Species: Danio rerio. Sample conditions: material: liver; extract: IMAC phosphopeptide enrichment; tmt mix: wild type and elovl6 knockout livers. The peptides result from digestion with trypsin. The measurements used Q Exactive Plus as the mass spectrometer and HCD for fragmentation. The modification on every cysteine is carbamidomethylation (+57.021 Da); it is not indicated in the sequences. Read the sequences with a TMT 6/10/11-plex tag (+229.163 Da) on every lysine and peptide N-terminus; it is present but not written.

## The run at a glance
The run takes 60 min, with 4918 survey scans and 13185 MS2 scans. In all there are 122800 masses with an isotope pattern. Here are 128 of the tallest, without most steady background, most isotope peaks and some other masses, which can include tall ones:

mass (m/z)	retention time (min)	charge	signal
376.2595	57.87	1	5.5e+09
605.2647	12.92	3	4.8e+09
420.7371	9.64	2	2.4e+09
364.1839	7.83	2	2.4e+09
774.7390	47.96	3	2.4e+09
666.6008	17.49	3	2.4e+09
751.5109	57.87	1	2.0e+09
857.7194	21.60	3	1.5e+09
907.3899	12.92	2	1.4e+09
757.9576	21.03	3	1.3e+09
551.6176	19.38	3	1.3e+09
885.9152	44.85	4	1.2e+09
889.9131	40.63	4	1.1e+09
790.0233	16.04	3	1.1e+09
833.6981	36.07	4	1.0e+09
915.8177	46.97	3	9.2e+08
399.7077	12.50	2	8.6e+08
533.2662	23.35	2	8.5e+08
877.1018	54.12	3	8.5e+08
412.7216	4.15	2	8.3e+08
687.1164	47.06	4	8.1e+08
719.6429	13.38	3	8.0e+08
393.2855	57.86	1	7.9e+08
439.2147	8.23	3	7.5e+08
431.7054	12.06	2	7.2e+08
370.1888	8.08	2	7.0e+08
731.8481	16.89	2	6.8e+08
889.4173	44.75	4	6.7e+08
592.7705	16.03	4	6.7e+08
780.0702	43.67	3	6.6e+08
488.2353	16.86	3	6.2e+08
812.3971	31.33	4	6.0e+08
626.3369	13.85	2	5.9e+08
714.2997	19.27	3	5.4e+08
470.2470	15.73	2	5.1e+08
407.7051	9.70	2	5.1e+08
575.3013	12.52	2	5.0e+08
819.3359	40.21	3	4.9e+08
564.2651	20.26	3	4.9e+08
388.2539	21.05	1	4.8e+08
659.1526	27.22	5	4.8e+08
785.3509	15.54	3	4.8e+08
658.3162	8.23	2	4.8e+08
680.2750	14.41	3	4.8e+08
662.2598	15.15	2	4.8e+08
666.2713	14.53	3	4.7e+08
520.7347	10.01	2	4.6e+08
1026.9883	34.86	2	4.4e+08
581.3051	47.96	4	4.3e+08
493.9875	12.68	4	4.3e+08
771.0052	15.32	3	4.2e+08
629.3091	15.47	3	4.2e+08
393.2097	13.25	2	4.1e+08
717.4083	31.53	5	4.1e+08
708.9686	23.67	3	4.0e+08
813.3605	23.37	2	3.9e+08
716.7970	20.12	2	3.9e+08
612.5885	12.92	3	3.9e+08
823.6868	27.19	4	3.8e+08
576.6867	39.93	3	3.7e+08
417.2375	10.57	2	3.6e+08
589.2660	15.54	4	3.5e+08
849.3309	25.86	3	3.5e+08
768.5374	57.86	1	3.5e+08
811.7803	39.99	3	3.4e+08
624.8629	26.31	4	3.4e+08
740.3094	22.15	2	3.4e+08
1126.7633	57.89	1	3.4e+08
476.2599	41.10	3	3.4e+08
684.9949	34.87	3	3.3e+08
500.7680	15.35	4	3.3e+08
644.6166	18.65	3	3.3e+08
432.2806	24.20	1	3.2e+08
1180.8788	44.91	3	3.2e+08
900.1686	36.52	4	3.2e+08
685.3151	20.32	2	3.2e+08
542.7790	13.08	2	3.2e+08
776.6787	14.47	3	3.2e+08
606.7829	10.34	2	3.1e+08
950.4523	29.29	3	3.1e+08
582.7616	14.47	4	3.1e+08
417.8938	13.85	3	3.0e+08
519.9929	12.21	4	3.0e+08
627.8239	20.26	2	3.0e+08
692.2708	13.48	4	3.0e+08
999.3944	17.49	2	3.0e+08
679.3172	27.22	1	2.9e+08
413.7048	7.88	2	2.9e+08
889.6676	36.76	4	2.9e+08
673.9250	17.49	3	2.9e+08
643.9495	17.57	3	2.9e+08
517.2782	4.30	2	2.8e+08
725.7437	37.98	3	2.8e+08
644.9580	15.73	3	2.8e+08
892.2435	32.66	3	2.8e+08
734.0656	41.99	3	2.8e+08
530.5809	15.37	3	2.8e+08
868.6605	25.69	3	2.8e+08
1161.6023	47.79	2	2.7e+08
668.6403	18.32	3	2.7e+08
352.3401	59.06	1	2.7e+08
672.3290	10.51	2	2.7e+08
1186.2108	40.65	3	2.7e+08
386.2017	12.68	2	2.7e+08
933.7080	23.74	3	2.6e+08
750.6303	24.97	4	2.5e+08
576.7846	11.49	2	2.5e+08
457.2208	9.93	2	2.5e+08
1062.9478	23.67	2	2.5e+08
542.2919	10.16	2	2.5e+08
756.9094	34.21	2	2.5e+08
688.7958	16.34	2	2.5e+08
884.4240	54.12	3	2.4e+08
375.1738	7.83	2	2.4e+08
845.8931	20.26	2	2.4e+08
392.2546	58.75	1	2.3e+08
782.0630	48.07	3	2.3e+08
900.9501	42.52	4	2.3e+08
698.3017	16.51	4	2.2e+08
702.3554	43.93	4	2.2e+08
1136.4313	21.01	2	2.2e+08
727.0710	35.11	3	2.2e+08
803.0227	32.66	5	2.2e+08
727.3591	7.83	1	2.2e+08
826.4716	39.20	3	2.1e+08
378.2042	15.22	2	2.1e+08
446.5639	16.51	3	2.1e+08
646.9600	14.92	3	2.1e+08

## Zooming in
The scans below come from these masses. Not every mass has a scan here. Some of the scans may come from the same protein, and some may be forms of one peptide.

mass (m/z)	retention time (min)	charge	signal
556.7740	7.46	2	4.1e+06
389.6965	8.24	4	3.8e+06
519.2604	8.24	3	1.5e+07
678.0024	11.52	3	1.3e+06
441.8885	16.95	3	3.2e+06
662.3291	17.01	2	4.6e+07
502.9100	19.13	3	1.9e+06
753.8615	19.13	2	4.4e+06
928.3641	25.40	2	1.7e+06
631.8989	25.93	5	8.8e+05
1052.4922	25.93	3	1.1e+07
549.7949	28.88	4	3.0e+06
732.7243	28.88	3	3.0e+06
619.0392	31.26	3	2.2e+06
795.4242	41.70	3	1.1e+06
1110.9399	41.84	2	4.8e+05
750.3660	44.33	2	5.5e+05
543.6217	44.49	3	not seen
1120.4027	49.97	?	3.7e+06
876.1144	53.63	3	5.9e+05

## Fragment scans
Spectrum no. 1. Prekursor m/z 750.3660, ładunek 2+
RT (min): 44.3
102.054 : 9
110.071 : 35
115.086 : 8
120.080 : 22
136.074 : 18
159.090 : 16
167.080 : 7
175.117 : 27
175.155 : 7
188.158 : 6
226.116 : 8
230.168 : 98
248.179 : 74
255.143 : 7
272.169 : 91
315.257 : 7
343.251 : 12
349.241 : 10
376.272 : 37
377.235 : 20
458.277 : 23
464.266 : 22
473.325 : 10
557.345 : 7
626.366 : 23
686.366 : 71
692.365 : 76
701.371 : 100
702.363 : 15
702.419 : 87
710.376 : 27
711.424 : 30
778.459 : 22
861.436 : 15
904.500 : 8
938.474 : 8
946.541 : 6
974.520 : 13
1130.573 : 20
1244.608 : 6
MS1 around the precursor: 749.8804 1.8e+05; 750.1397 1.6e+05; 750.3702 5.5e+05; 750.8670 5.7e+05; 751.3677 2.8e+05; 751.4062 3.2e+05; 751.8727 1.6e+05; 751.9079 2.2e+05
Shortlist:
#1 FSPWNLSS[Phospho]PR (confidence 95%)
Protein: [F-actin]-monooxygenase mical1 (mical1, E7F9T0)
Ions assigned:
mz,ion
120.080,imm. F
159.090,imm. W
175.117,y1
230.168,tag ion
255.143,y2-NH3
272.169,y2
349.241,a1
377.235,b1
464.266,b2
701.371,precursor-H3PO4²⁺
861.436,b5
938.474,y8-H3PO4
974.520,b6
1130.573,b8-H3PO4

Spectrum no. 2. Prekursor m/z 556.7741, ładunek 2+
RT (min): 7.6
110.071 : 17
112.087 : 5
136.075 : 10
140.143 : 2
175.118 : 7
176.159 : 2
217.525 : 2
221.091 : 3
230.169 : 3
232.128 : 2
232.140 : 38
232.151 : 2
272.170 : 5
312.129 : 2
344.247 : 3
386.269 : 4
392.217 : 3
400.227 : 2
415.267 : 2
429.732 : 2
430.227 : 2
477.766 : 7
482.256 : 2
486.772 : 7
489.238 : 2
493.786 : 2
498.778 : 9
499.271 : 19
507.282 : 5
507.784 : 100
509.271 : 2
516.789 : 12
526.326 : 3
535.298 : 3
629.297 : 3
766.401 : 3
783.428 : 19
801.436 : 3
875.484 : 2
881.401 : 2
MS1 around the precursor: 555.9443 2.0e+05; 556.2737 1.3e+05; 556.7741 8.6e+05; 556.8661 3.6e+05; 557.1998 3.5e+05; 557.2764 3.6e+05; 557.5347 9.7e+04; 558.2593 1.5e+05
Shortlist:
#1 RAS[Phospho]AADGR (confidence 65%)
Protein: Rho GTPase-activating protein SYDE2 isoform X1 (syde2, A0AC58IMZ4), if the peptide is right
Ions assigned:
mz,ion
112.087,imm. R-NH3
175.118,y1
230.169,tag ion
232.140,y2
386.269,b1
392.217,b6-H3PO4²⁺
489.238,y5
507.784,precursor-H3PO4²⁺
526.326,b3-H3PO4
629.297,y7-H3PO4
783.428,b6-H3PO4
881.401,b6

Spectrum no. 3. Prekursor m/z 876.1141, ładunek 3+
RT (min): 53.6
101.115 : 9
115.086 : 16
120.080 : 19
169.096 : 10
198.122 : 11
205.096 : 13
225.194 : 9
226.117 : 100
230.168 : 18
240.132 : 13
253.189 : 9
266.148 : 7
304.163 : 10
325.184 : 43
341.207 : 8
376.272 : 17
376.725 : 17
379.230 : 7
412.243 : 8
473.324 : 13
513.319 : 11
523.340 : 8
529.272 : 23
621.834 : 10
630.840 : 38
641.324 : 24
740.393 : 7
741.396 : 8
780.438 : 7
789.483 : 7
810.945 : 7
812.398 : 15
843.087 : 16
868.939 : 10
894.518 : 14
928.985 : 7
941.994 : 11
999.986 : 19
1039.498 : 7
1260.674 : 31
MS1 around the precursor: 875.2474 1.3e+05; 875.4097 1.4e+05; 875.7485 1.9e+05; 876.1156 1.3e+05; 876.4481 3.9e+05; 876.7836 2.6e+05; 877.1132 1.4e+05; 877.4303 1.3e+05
Shortlist:
#1 KSDASETT[Phospho]PPALFDVPQVW (confidence 60%)
#2 KSDASET[Phospho]TPPALFDVPQVW (confidence 15%)
#3 KSDAS[Phospho]ETTPPALFDVPQVW (confidence 15%)
Same sequence; the site is what is uncertain.
Protein: Poly(A)-specific ribonuclease PARN (parn, Q7ZU92)
Ions assigned, assuming the first:
mz,ion
120.080,imm. F
205.096,y1
230.168,tag ion
266.148,int PPA
304.163,y2
325.184,int VPQ
379.230,int PPAL
529.272,y4
630.840,b8-H3PO4²⁺
641.324,int PPALFD
789.483,b3
812.398,b11²⁺
868.939,b12²⁺
999.986,b14²⁺
1260.674,b8-H3PO4

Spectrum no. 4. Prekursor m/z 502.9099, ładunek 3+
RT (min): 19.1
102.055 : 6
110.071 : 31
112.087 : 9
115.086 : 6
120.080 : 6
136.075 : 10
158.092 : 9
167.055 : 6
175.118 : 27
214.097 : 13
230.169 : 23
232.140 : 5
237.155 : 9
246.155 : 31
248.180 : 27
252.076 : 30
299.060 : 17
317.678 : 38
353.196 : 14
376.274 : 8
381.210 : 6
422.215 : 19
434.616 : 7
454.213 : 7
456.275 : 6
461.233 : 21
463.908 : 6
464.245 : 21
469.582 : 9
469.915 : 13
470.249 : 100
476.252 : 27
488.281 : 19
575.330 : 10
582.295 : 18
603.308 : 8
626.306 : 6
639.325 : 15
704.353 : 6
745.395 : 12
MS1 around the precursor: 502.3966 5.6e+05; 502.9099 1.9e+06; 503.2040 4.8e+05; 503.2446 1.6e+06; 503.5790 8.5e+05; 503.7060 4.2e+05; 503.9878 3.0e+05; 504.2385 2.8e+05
Shortlist:
#1 SRYS[Phospho]TDLEAR (confidence 98%)
Protein: Phosphoprotein associated with glycosphingolipid-enriched microdomains 1 (pag1, A0ACD6B6R8)
Ions assigned:
mz,ion
102.055,imm. E
112.087,imm. R-NH3
136.075,imm. Y
158.092,y1-NH3
175.118,y1
230.169,tag ion
237.155,b2²⁺
246.155,y2
353.196,b4-H3PO4²⁺
456.275,b2-NH3
461.233,b6-H3PO4²⁺
470.249,precursor-H3PO4³⁺
488.281,y4
582.295,b8-H3PO4²⁺
603.308,y5
704.353,y6

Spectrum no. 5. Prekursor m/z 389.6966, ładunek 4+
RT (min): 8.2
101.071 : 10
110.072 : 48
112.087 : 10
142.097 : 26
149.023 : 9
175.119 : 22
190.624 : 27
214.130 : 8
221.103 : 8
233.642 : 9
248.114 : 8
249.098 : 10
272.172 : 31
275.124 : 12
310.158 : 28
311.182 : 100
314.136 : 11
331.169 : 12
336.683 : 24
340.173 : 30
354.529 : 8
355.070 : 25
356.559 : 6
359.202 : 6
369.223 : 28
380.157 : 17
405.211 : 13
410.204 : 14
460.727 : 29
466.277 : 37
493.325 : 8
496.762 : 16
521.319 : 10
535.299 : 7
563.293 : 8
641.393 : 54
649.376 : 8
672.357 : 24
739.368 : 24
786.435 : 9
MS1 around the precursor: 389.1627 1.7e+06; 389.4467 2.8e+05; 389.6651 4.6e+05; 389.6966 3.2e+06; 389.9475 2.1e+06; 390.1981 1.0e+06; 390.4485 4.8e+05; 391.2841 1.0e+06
Shortlist:
#1 WRECNDPPPR (confidence 90%)
Protein: Netrin receptor UNC5D isoform X1 (unc5db, A0ACD6B7W6)
Ions assigned:
mz,ion
112.087,imm. R-NH3
175.119,y1
233.642,y4²⁺
272.172,y2
369.223,y3
466.277,y4
563.293,y5-H2O

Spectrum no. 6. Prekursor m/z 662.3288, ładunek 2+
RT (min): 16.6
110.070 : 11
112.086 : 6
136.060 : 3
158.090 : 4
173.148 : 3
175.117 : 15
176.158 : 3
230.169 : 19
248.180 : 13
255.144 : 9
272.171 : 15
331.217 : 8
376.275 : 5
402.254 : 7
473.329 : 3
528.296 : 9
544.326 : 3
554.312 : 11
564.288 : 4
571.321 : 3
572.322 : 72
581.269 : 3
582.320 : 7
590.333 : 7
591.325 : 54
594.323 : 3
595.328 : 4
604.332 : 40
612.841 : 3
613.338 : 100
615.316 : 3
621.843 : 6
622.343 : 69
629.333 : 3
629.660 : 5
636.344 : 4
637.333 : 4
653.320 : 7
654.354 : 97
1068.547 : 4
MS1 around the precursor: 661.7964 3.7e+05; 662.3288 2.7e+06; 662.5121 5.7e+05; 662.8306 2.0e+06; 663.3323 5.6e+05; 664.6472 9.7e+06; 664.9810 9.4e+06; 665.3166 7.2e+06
Shortlist:
#1 TATS[Phospho]PPTSPR (confidence 90%)
#2 TAT[Phospho]SPPTSPR (confidence 5%)
Same sequence; the site is what is uncertain.
Protein: Signal recognition particle subunit SRP72 (srp72, A0AC58H971)
Ions assigned, assuming the first:
mz,ion
112.086,imm. R-NH3
158.090,y1-NH3
175.117,y1
230.169,tag ion
255.144,y2-NH3
272.171,y2
331.217,b1
402.254,b2
572.322,b4-H3PO4
613.338,precursor-H3PO4²⁺
636.344,y6-H2O
637.333,y6-NH3
653.320,precursor-H2O²⁺
654.354,y6

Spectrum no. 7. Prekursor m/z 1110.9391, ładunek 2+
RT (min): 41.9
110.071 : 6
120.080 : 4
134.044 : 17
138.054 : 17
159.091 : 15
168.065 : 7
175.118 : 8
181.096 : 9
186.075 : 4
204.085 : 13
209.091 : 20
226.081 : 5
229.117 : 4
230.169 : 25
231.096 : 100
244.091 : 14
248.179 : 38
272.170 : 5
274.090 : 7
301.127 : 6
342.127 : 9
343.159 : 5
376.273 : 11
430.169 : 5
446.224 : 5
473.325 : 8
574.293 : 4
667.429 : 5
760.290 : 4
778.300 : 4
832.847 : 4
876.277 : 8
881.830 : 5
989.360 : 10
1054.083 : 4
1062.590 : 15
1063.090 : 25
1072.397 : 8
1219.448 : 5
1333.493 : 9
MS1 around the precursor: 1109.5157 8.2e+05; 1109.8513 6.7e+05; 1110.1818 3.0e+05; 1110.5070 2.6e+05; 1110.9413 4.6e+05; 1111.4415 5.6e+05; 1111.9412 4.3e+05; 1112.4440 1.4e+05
Shortlist:
#1 M[Oxidation]S[Phospho]CGDLTENWNEVEPD (confidence 90%)
Protein: Homogentisate 1,2-dioxygenase (hgd, Q6P2V4)
Ions assigned:
mz,ion
134.044,y1
159.091,imm. W
230.169,tag ion
231.096,y2
342.127,y3-H2O
343.159,int NEV
430.169,int ENW
446.224,b2-H3PO4
778.300,b5-H3PO4
876.277,b5
989.360,b6
1072.397,b7-H2O
1219.448,b8
1333.493,b9

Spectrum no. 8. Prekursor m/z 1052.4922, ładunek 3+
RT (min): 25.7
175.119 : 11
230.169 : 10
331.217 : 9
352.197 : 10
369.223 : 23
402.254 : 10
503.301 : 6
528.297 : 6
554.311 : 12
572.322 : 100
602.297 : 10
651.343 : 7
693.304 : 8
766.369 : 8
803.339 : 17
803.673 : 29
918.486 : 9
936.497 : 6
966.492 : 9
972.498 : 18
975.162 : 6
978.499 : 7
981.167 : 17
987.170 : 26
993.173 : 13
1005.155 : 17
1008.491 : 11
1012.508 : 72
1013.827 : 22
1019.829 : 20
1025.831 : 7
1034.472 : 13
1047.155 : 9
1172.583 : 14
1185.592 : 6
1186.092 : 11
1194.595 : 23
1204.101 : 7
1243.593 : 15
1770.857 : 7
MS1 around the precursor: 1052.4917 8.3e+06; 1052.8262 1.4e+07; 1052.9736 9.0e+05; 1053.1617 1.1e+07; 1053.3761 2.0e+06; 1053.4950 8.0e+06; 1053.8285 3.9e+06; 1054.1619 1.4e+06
Compared with scan 6, this peptide measures about 1831.81 Da heavier. Shared peaks include scan 6's b1, b2 and y1.
Shortlist:
#1 TATS[Phospho]PPTS[Phospho]PRPGSGTGAPSSSGSSTAIPPR (confidence 90%)
Protein: Signal recognition particle subunit SRP72 (srp72, A0AC58H971)
Ions assigned:
mz,ion
175.119,y1
230.169,tag ion
331.217,b1
352.197,y3-NH3
369.223,y3
402.254,b2
503.301,b3
572.322,b4-H3PO4
693.304,b10²⁺
1012.508,y22²⁺
1019.829,precursor-H3PO4³⁺
1034.472,b8-H3PO4
1194.595,y26-H3PO4²⁺
1243.593,y26²⁺
1770.857,y20

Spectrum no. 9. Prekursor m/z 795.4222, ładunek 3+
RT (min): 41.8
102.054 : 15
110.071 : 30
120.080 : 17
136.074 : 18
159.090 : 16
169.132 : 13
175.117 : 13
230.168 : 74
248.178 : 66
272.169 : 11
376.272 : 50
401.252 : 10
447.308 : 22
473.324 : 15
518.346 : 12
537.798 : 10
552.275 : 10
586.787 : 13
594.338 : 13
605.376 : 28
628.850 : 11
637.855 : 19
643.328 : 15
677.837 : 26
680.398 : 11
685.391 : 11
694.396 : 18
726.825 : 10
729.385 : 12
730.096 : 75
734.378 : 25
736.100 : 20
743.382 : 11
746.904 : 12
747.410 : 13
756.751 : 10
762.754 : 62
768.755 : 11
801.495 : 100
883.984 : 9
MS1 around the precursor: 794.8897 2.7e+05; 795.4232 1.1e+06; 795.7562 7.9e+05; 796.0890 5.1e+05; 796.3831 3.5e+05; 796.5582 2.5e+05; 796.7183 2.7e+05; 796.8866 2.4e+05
Shortlist:
#1 YGS[Phospho]KES[Phospho]LSIPVSAAK (confidence 90%)
#2 Y[Phospho]GSKES[Phospho]LSIPVSAAK (confidence 10%)
Same sequence; the site is what is uncertain.
Protein: Disabled homolog 2-interacting protein (rasal3, E7FDZ7)
Ions assigned, assuming the first:
mz,ion
102.054,imm. E
136.074,imm. Y
230.168,tag ion
376.272,y1
401.252,y6²⁺
447.308,y2
518.346,y3
552.275,b5²⁺
586.787,b6-H3PO4²⁺
605.376,y4
643.328,b7-H3PO4²⁺
726.825,b8-H2O²⁺
743.382,b9-H3PO4²⁺
762.754,precursor-H3PO4³⁺
801.495,y6

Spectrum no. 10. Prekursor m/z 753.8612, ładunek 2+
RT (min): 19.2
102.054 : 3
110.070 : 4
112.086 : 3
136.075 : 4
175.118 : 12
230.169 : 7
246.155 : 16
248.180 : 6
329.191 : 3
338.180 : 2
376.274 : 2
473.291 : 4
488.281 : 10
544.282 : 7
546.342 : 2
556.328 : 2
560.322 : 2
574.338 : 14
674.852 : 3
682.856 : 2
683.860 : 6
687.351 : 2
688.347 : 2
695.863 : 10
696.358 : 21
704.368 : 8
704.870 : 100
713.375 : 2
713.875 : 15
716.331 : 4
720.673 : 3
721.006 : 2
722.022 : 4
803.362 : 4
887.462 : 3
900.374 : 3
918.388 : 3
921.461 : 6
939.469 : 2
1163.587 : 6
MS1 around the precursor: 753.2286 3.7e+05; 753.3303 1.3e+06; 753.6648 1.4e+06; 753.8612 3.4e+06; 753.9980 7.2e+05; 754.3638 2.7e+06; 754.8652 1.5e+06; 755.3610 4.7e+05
The same neutral mass as scan 4, in a different charge state and at about the same time. A modification may sit on another residue here, which would move the fragments between the two sites. The peaks in common include that scan's y1, y2 and y4.
Shortlist:
#1 S[Phospho]RYSTDLEAR (confidence 85%)
#2 SRYS[Phospho]TDLEAR (confidence 10%)
Same sequence; the site is what is uncertain.
Protein: Phosphoprotein associated with glycosphingolipid-enriched microdomains 1 (pag1, A0ACD6B6R8)
Ions assigned, assuming the first:
mz,ion
102.054,imm. E
112.086,imm. R-NH3
136.075,imm. Y
175.118,y1
230.169,tag ion
246.155,y2
488.281,y4
704.870,precursor-H3PO4²⁺
716.331,b3
803.362,b4
921.461,b6-H3PO4
1163.587,b8-H3PO4

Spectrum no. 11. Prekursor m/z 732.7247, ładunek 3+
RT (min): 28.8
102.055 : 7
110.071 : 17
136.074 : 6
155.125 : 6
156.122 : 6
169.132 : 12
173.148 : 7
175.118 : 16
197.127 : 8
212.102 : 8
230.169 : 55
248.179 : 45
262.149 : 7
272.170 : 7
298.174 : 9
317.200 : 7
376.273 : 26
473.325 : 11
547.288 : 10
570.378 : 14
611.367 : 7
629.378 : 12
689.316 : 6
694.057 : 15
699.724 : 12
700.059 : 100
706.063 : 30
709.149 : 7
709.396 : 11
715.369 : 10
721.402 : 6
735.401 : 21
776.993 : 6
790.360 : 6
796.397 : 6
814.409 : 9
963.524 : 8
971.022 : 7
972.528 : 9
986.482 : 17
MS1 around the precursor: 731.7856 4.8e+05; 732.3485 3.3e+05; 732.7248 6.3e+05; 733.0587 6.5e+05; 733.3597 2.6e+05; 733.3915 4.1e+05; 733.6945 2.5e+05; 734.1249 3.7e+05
Shortlist:
#1 SHFNPNWKPSS[Phospho]K (confidence 45%)
#2 SHFNPNWKPS[Phospho]SK (confidence 45%)
Same sequence; the site is what is uncertain.
Protein: Homogentisate 1,2-dioxygenase (hgd, Q6P2V4)
Ions assigned, assuming the first:
mz,ion
110.071,imm. H
230.169,tag ion
317.200,b1
376.273,y1
629.378,y4-H3PO4
700.059,precursor-H3PO4³⁺
715.369,b4
735.401,b8²⁺

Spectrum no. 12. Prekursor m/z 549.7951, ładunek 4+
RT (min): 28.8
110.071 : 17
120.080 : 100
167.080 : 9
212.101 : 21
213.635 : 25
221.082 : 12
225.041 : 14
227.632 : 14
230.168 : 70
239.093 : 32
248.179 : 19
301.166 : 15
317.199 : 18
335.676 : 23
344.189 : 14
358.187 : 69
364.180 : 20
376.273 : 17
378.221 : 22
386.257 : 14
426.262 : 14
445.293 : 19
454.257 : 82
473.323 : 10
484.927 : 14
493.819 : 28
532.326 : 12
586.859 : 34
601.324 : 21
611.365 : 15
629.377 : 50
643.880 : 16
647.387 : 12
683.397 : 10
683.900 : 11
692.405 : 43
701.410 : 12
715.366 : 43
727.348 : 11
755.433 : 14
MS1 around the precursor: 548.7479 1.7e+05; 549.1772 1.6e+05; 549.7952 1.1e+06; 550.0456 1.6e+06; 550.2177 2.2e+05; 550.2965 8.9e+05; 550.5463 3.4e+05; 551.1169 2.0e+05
Shortlist:
#1 SHFNPNWKPSS[Phospho]K (confidence 95%)
Protein: Homogentisate 1,2-dioxygenase (hgd, Q6P2V4)
Ions assigned:
mz,ion
110.071,imm. H
120.080,imm. F
212.101,int NP
227.632,b2²⁺
230.168,tag ion
301.166,b3²⁺
317.199,b1
358.187,b4²⁺
364.180,y4²⁺
376.273,y1
426.262,a2
445.293,y2-H3PO4
454.257,b2
493.819,y5-H3PO4²⁺
532.326,y3-H3PO4
586.859,y6-H3PO4²⁺
601.324,b3
629.377,y4-H3PO4
643.880,y7-H3PO4²⁺
692.405,y8-H3PO4²⁺
715.366,b4
727.348,y4
755.433,int PNWK

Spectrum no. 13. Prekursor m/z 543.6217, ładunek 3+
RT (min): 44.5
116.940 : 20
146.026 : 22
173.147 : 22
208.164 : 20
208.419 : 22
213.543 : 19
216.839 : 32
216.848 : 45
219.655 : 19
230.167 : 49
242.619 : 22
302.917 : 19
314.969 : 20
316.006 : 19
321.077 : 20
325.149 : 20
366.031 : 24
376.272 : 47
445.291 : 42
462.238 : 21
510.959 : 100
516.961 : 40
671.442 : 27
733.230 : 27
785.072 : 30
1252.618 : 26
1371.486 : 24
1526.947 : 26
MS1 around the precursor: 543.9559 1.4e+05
Shortlist: no reliable match

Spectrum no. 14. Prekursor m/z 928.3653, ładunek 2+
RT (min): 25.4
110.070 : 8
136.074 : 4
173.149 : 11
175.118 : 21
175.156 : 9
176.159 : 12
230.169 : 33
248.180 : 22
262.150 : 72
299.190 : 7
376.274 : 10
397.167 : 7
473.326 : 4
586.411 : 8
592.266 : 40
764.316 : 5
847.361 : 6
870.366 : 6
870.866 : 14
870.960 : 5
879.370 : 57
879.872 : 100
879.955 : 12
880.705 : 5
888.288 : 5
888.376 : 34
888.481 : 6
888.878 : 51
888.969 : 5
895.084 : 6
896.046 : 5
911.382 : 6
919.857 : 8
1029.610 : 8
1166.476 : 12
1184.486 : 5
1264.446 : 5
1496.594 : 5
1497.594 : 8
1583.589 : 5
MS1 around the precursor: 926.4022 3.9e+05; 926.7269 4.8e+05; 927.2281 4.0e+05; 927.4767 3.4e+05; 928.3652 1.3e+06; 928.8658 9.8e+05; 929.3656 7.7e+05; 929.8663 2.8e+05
Shortlist:
#1 S[Phospho]CQMEFGDGGTDSR (confidence 90%)
Protein: Dual specificity protein phosphatase 16 (dusp16, F1RDV6)
Ions assigned:
mz,ion
175.118,y1
230.169,tag ion
262.150,y2
397.167,b1
592.266,y6
764.316,y8
847.361,b5-H3PO4
879.370,precursor-H3PO4²⁺
879.872,precursor-H3PO4²⁺ 13C
911.382,y9
1166.476,b8-H3PO4
1264.446,b8
1496.594,b12-H3PO4
1497.594,b12-H3PO4 13C

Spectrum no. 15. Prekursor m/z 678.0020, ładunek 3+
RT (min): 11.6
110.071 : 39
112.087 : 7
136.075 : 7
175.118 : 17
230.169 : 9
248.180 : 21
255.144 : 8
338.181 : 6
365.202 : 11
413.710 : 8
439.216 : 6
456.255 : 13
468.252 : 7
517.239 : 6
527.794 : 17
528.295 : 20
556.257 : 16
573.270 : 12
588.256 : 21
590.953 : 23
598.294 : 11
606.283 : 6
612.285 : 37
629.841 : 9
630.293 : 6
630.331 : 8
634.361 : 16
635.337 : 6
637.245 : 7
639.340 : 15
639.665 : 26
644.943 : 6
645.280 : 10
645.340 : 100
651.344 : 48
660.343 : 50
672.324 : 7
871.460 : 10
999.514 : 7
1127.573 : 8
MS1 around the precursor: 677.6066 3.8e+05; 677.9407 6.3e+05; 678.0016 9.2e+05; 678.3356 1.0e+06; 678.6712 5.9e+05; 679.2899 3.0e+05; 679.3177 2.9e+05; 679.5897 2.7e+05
Shortlist:
#1 RS[Phospho]SQHQQSSLQPSPR (confidence 50%)
#2 RSS[Phospho]QHQQSSLQPSPR (confidence 40%)
Same sequence; the site is what is uncertain.
Protein: Poly [ADP-ribose] polymerase (tnksb, A0A8M2BJ18)
Ions assigned, assuming the first:
mz,ion
110.071,imm. H
112.087,imm. R-NH3
175.118,y1
230.169,tag ion
255.144,y2-NH3
456.255,y4
468.252,b6-H3PO4²⁺
517.239,b6²⁺
645.340,precursor-H3PO4³⁺
672.324,precursor-NH3³⁺
871.460,y8
999.514,y9
1127.573,y10

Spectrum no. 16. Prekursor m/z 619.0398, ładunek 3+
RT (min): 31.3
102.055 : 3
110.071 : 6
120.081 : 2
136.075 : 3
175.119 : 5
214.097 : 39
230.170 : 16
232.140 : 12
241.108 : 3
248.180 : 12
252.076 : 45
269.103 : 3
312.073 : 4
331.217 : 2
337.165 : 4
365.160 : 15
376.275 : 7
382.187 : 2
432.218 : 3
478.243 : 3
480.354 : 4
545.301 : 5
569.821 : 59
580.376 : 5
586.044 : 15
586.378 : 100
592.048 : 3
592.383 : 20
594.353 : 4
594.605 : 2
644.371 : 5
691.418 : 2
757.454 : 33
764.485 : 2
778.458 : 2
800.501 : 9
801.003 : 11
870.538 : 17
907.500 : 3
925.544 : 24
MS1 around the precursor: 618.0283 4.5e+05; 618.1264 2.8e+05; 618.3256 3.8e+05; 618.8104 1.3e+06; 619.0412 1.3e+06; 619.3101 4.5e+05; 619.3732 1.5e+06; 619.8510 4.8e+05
Shortlist:
#1 TVNQGS[Phospho]LLKK (confidence 90%)
Protein: Prestin (slc26a5, Q7T2C4)
Ions assigned:
mz,ion
230.170,tag ion
331.217,b1
376.275,y1
480.354,y4²⁺
586.378,precursor-H3PO4³⁺
691.418,b9-H3PO4²⁺

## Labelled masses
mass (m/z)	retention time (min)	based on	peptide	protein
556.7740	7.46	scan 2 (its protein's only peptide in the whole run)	RAS[Phospho]AADGR (uncertain)	syde2, if the peptide is right (rests on one peptide)
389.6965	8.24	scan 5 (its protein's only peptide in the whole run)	WRECNDPPPR	unc5db (rests on one peptide)
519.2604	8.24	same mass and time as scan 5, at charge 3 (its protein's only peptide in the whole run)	WRECNDPPPR	unc5db (rests on one peptide)
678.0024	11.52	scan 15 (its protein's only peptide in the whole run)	RS[Phospho]SQHQQSSLQPSPR (site uncertain)	tnksb (rests on one peptide)
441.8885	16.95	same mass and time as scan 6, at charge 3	TATS[Phospho]PPTSPR (site uncertain)	srp72
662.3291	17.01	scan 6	TATS[Phospho]PPTSPR (site uncertain)	srp72
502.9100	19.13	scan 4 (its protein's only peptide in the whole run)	SRYS[Phospho]TDLEAR	pag1 (rests on one peptide)
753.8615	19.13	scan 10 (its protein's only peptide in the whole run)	S[Phospho]RYSTDLEAR (site uncertain)	pag1 (rests on one peptide)
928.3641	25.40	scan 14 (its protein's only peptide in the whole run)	S[Phospho]CQMEFGDGGTDSR	dusp16 (rests on one peptide)
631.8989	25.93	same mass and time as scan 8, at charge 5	TATS[Phospho]PPTS[Phospho]PRPGSGTGAPSSSGSSTAIPPR	srp72
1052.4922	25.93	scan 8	TATS[Phospho]PPTS[Phospho]PRPGSGTGAPSSSGSSTAIPPR	srp72
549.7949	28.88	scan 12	SHFNPNWKPSS[Phospho]K	hgd
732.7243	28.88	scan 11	SHFNPNWKPSS[Phospho]K (site uncertain)	hgd
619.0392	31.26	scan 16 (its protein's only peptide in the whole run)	TVNQGS[Phospho]LLKK	slc26a5 (rests on one peptide)
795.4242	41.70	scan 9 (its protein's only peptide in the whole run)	YGS[Phospho]KES[Phospho]LSIPVSAAK (site uncertain)	rasal3 (rests on one peptide)
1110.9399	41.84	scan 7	M[Oxidation]S[Phospho]CGDLTENWNEVEPD	hgd
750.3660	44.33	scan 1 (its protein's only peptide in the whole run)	FSPWNLSS[Phospho]PR	mical1 (rests on one peptide)
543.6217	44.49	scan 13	unknown	-
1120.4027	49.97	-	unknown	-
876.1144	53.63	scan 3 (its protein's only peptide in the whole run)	KSDASETT[Phospho]PPALFDVPQVW (site uncertain)	parn (rests on one peptide)

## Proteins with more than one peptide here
- Scans 6 and 8: 2 peptides of Signal recognition particle subunit SRP72 (srp72, A0AC58H971). These scans cover residues 615-644 of its 670 residues.
- Scans 7, 11 and 12: 2 peptides of Homogentisate 1,2-dioxygenase (hgd, Q6P2V4). These scans cover residues 76-91 and 432-443 of its 443 residues.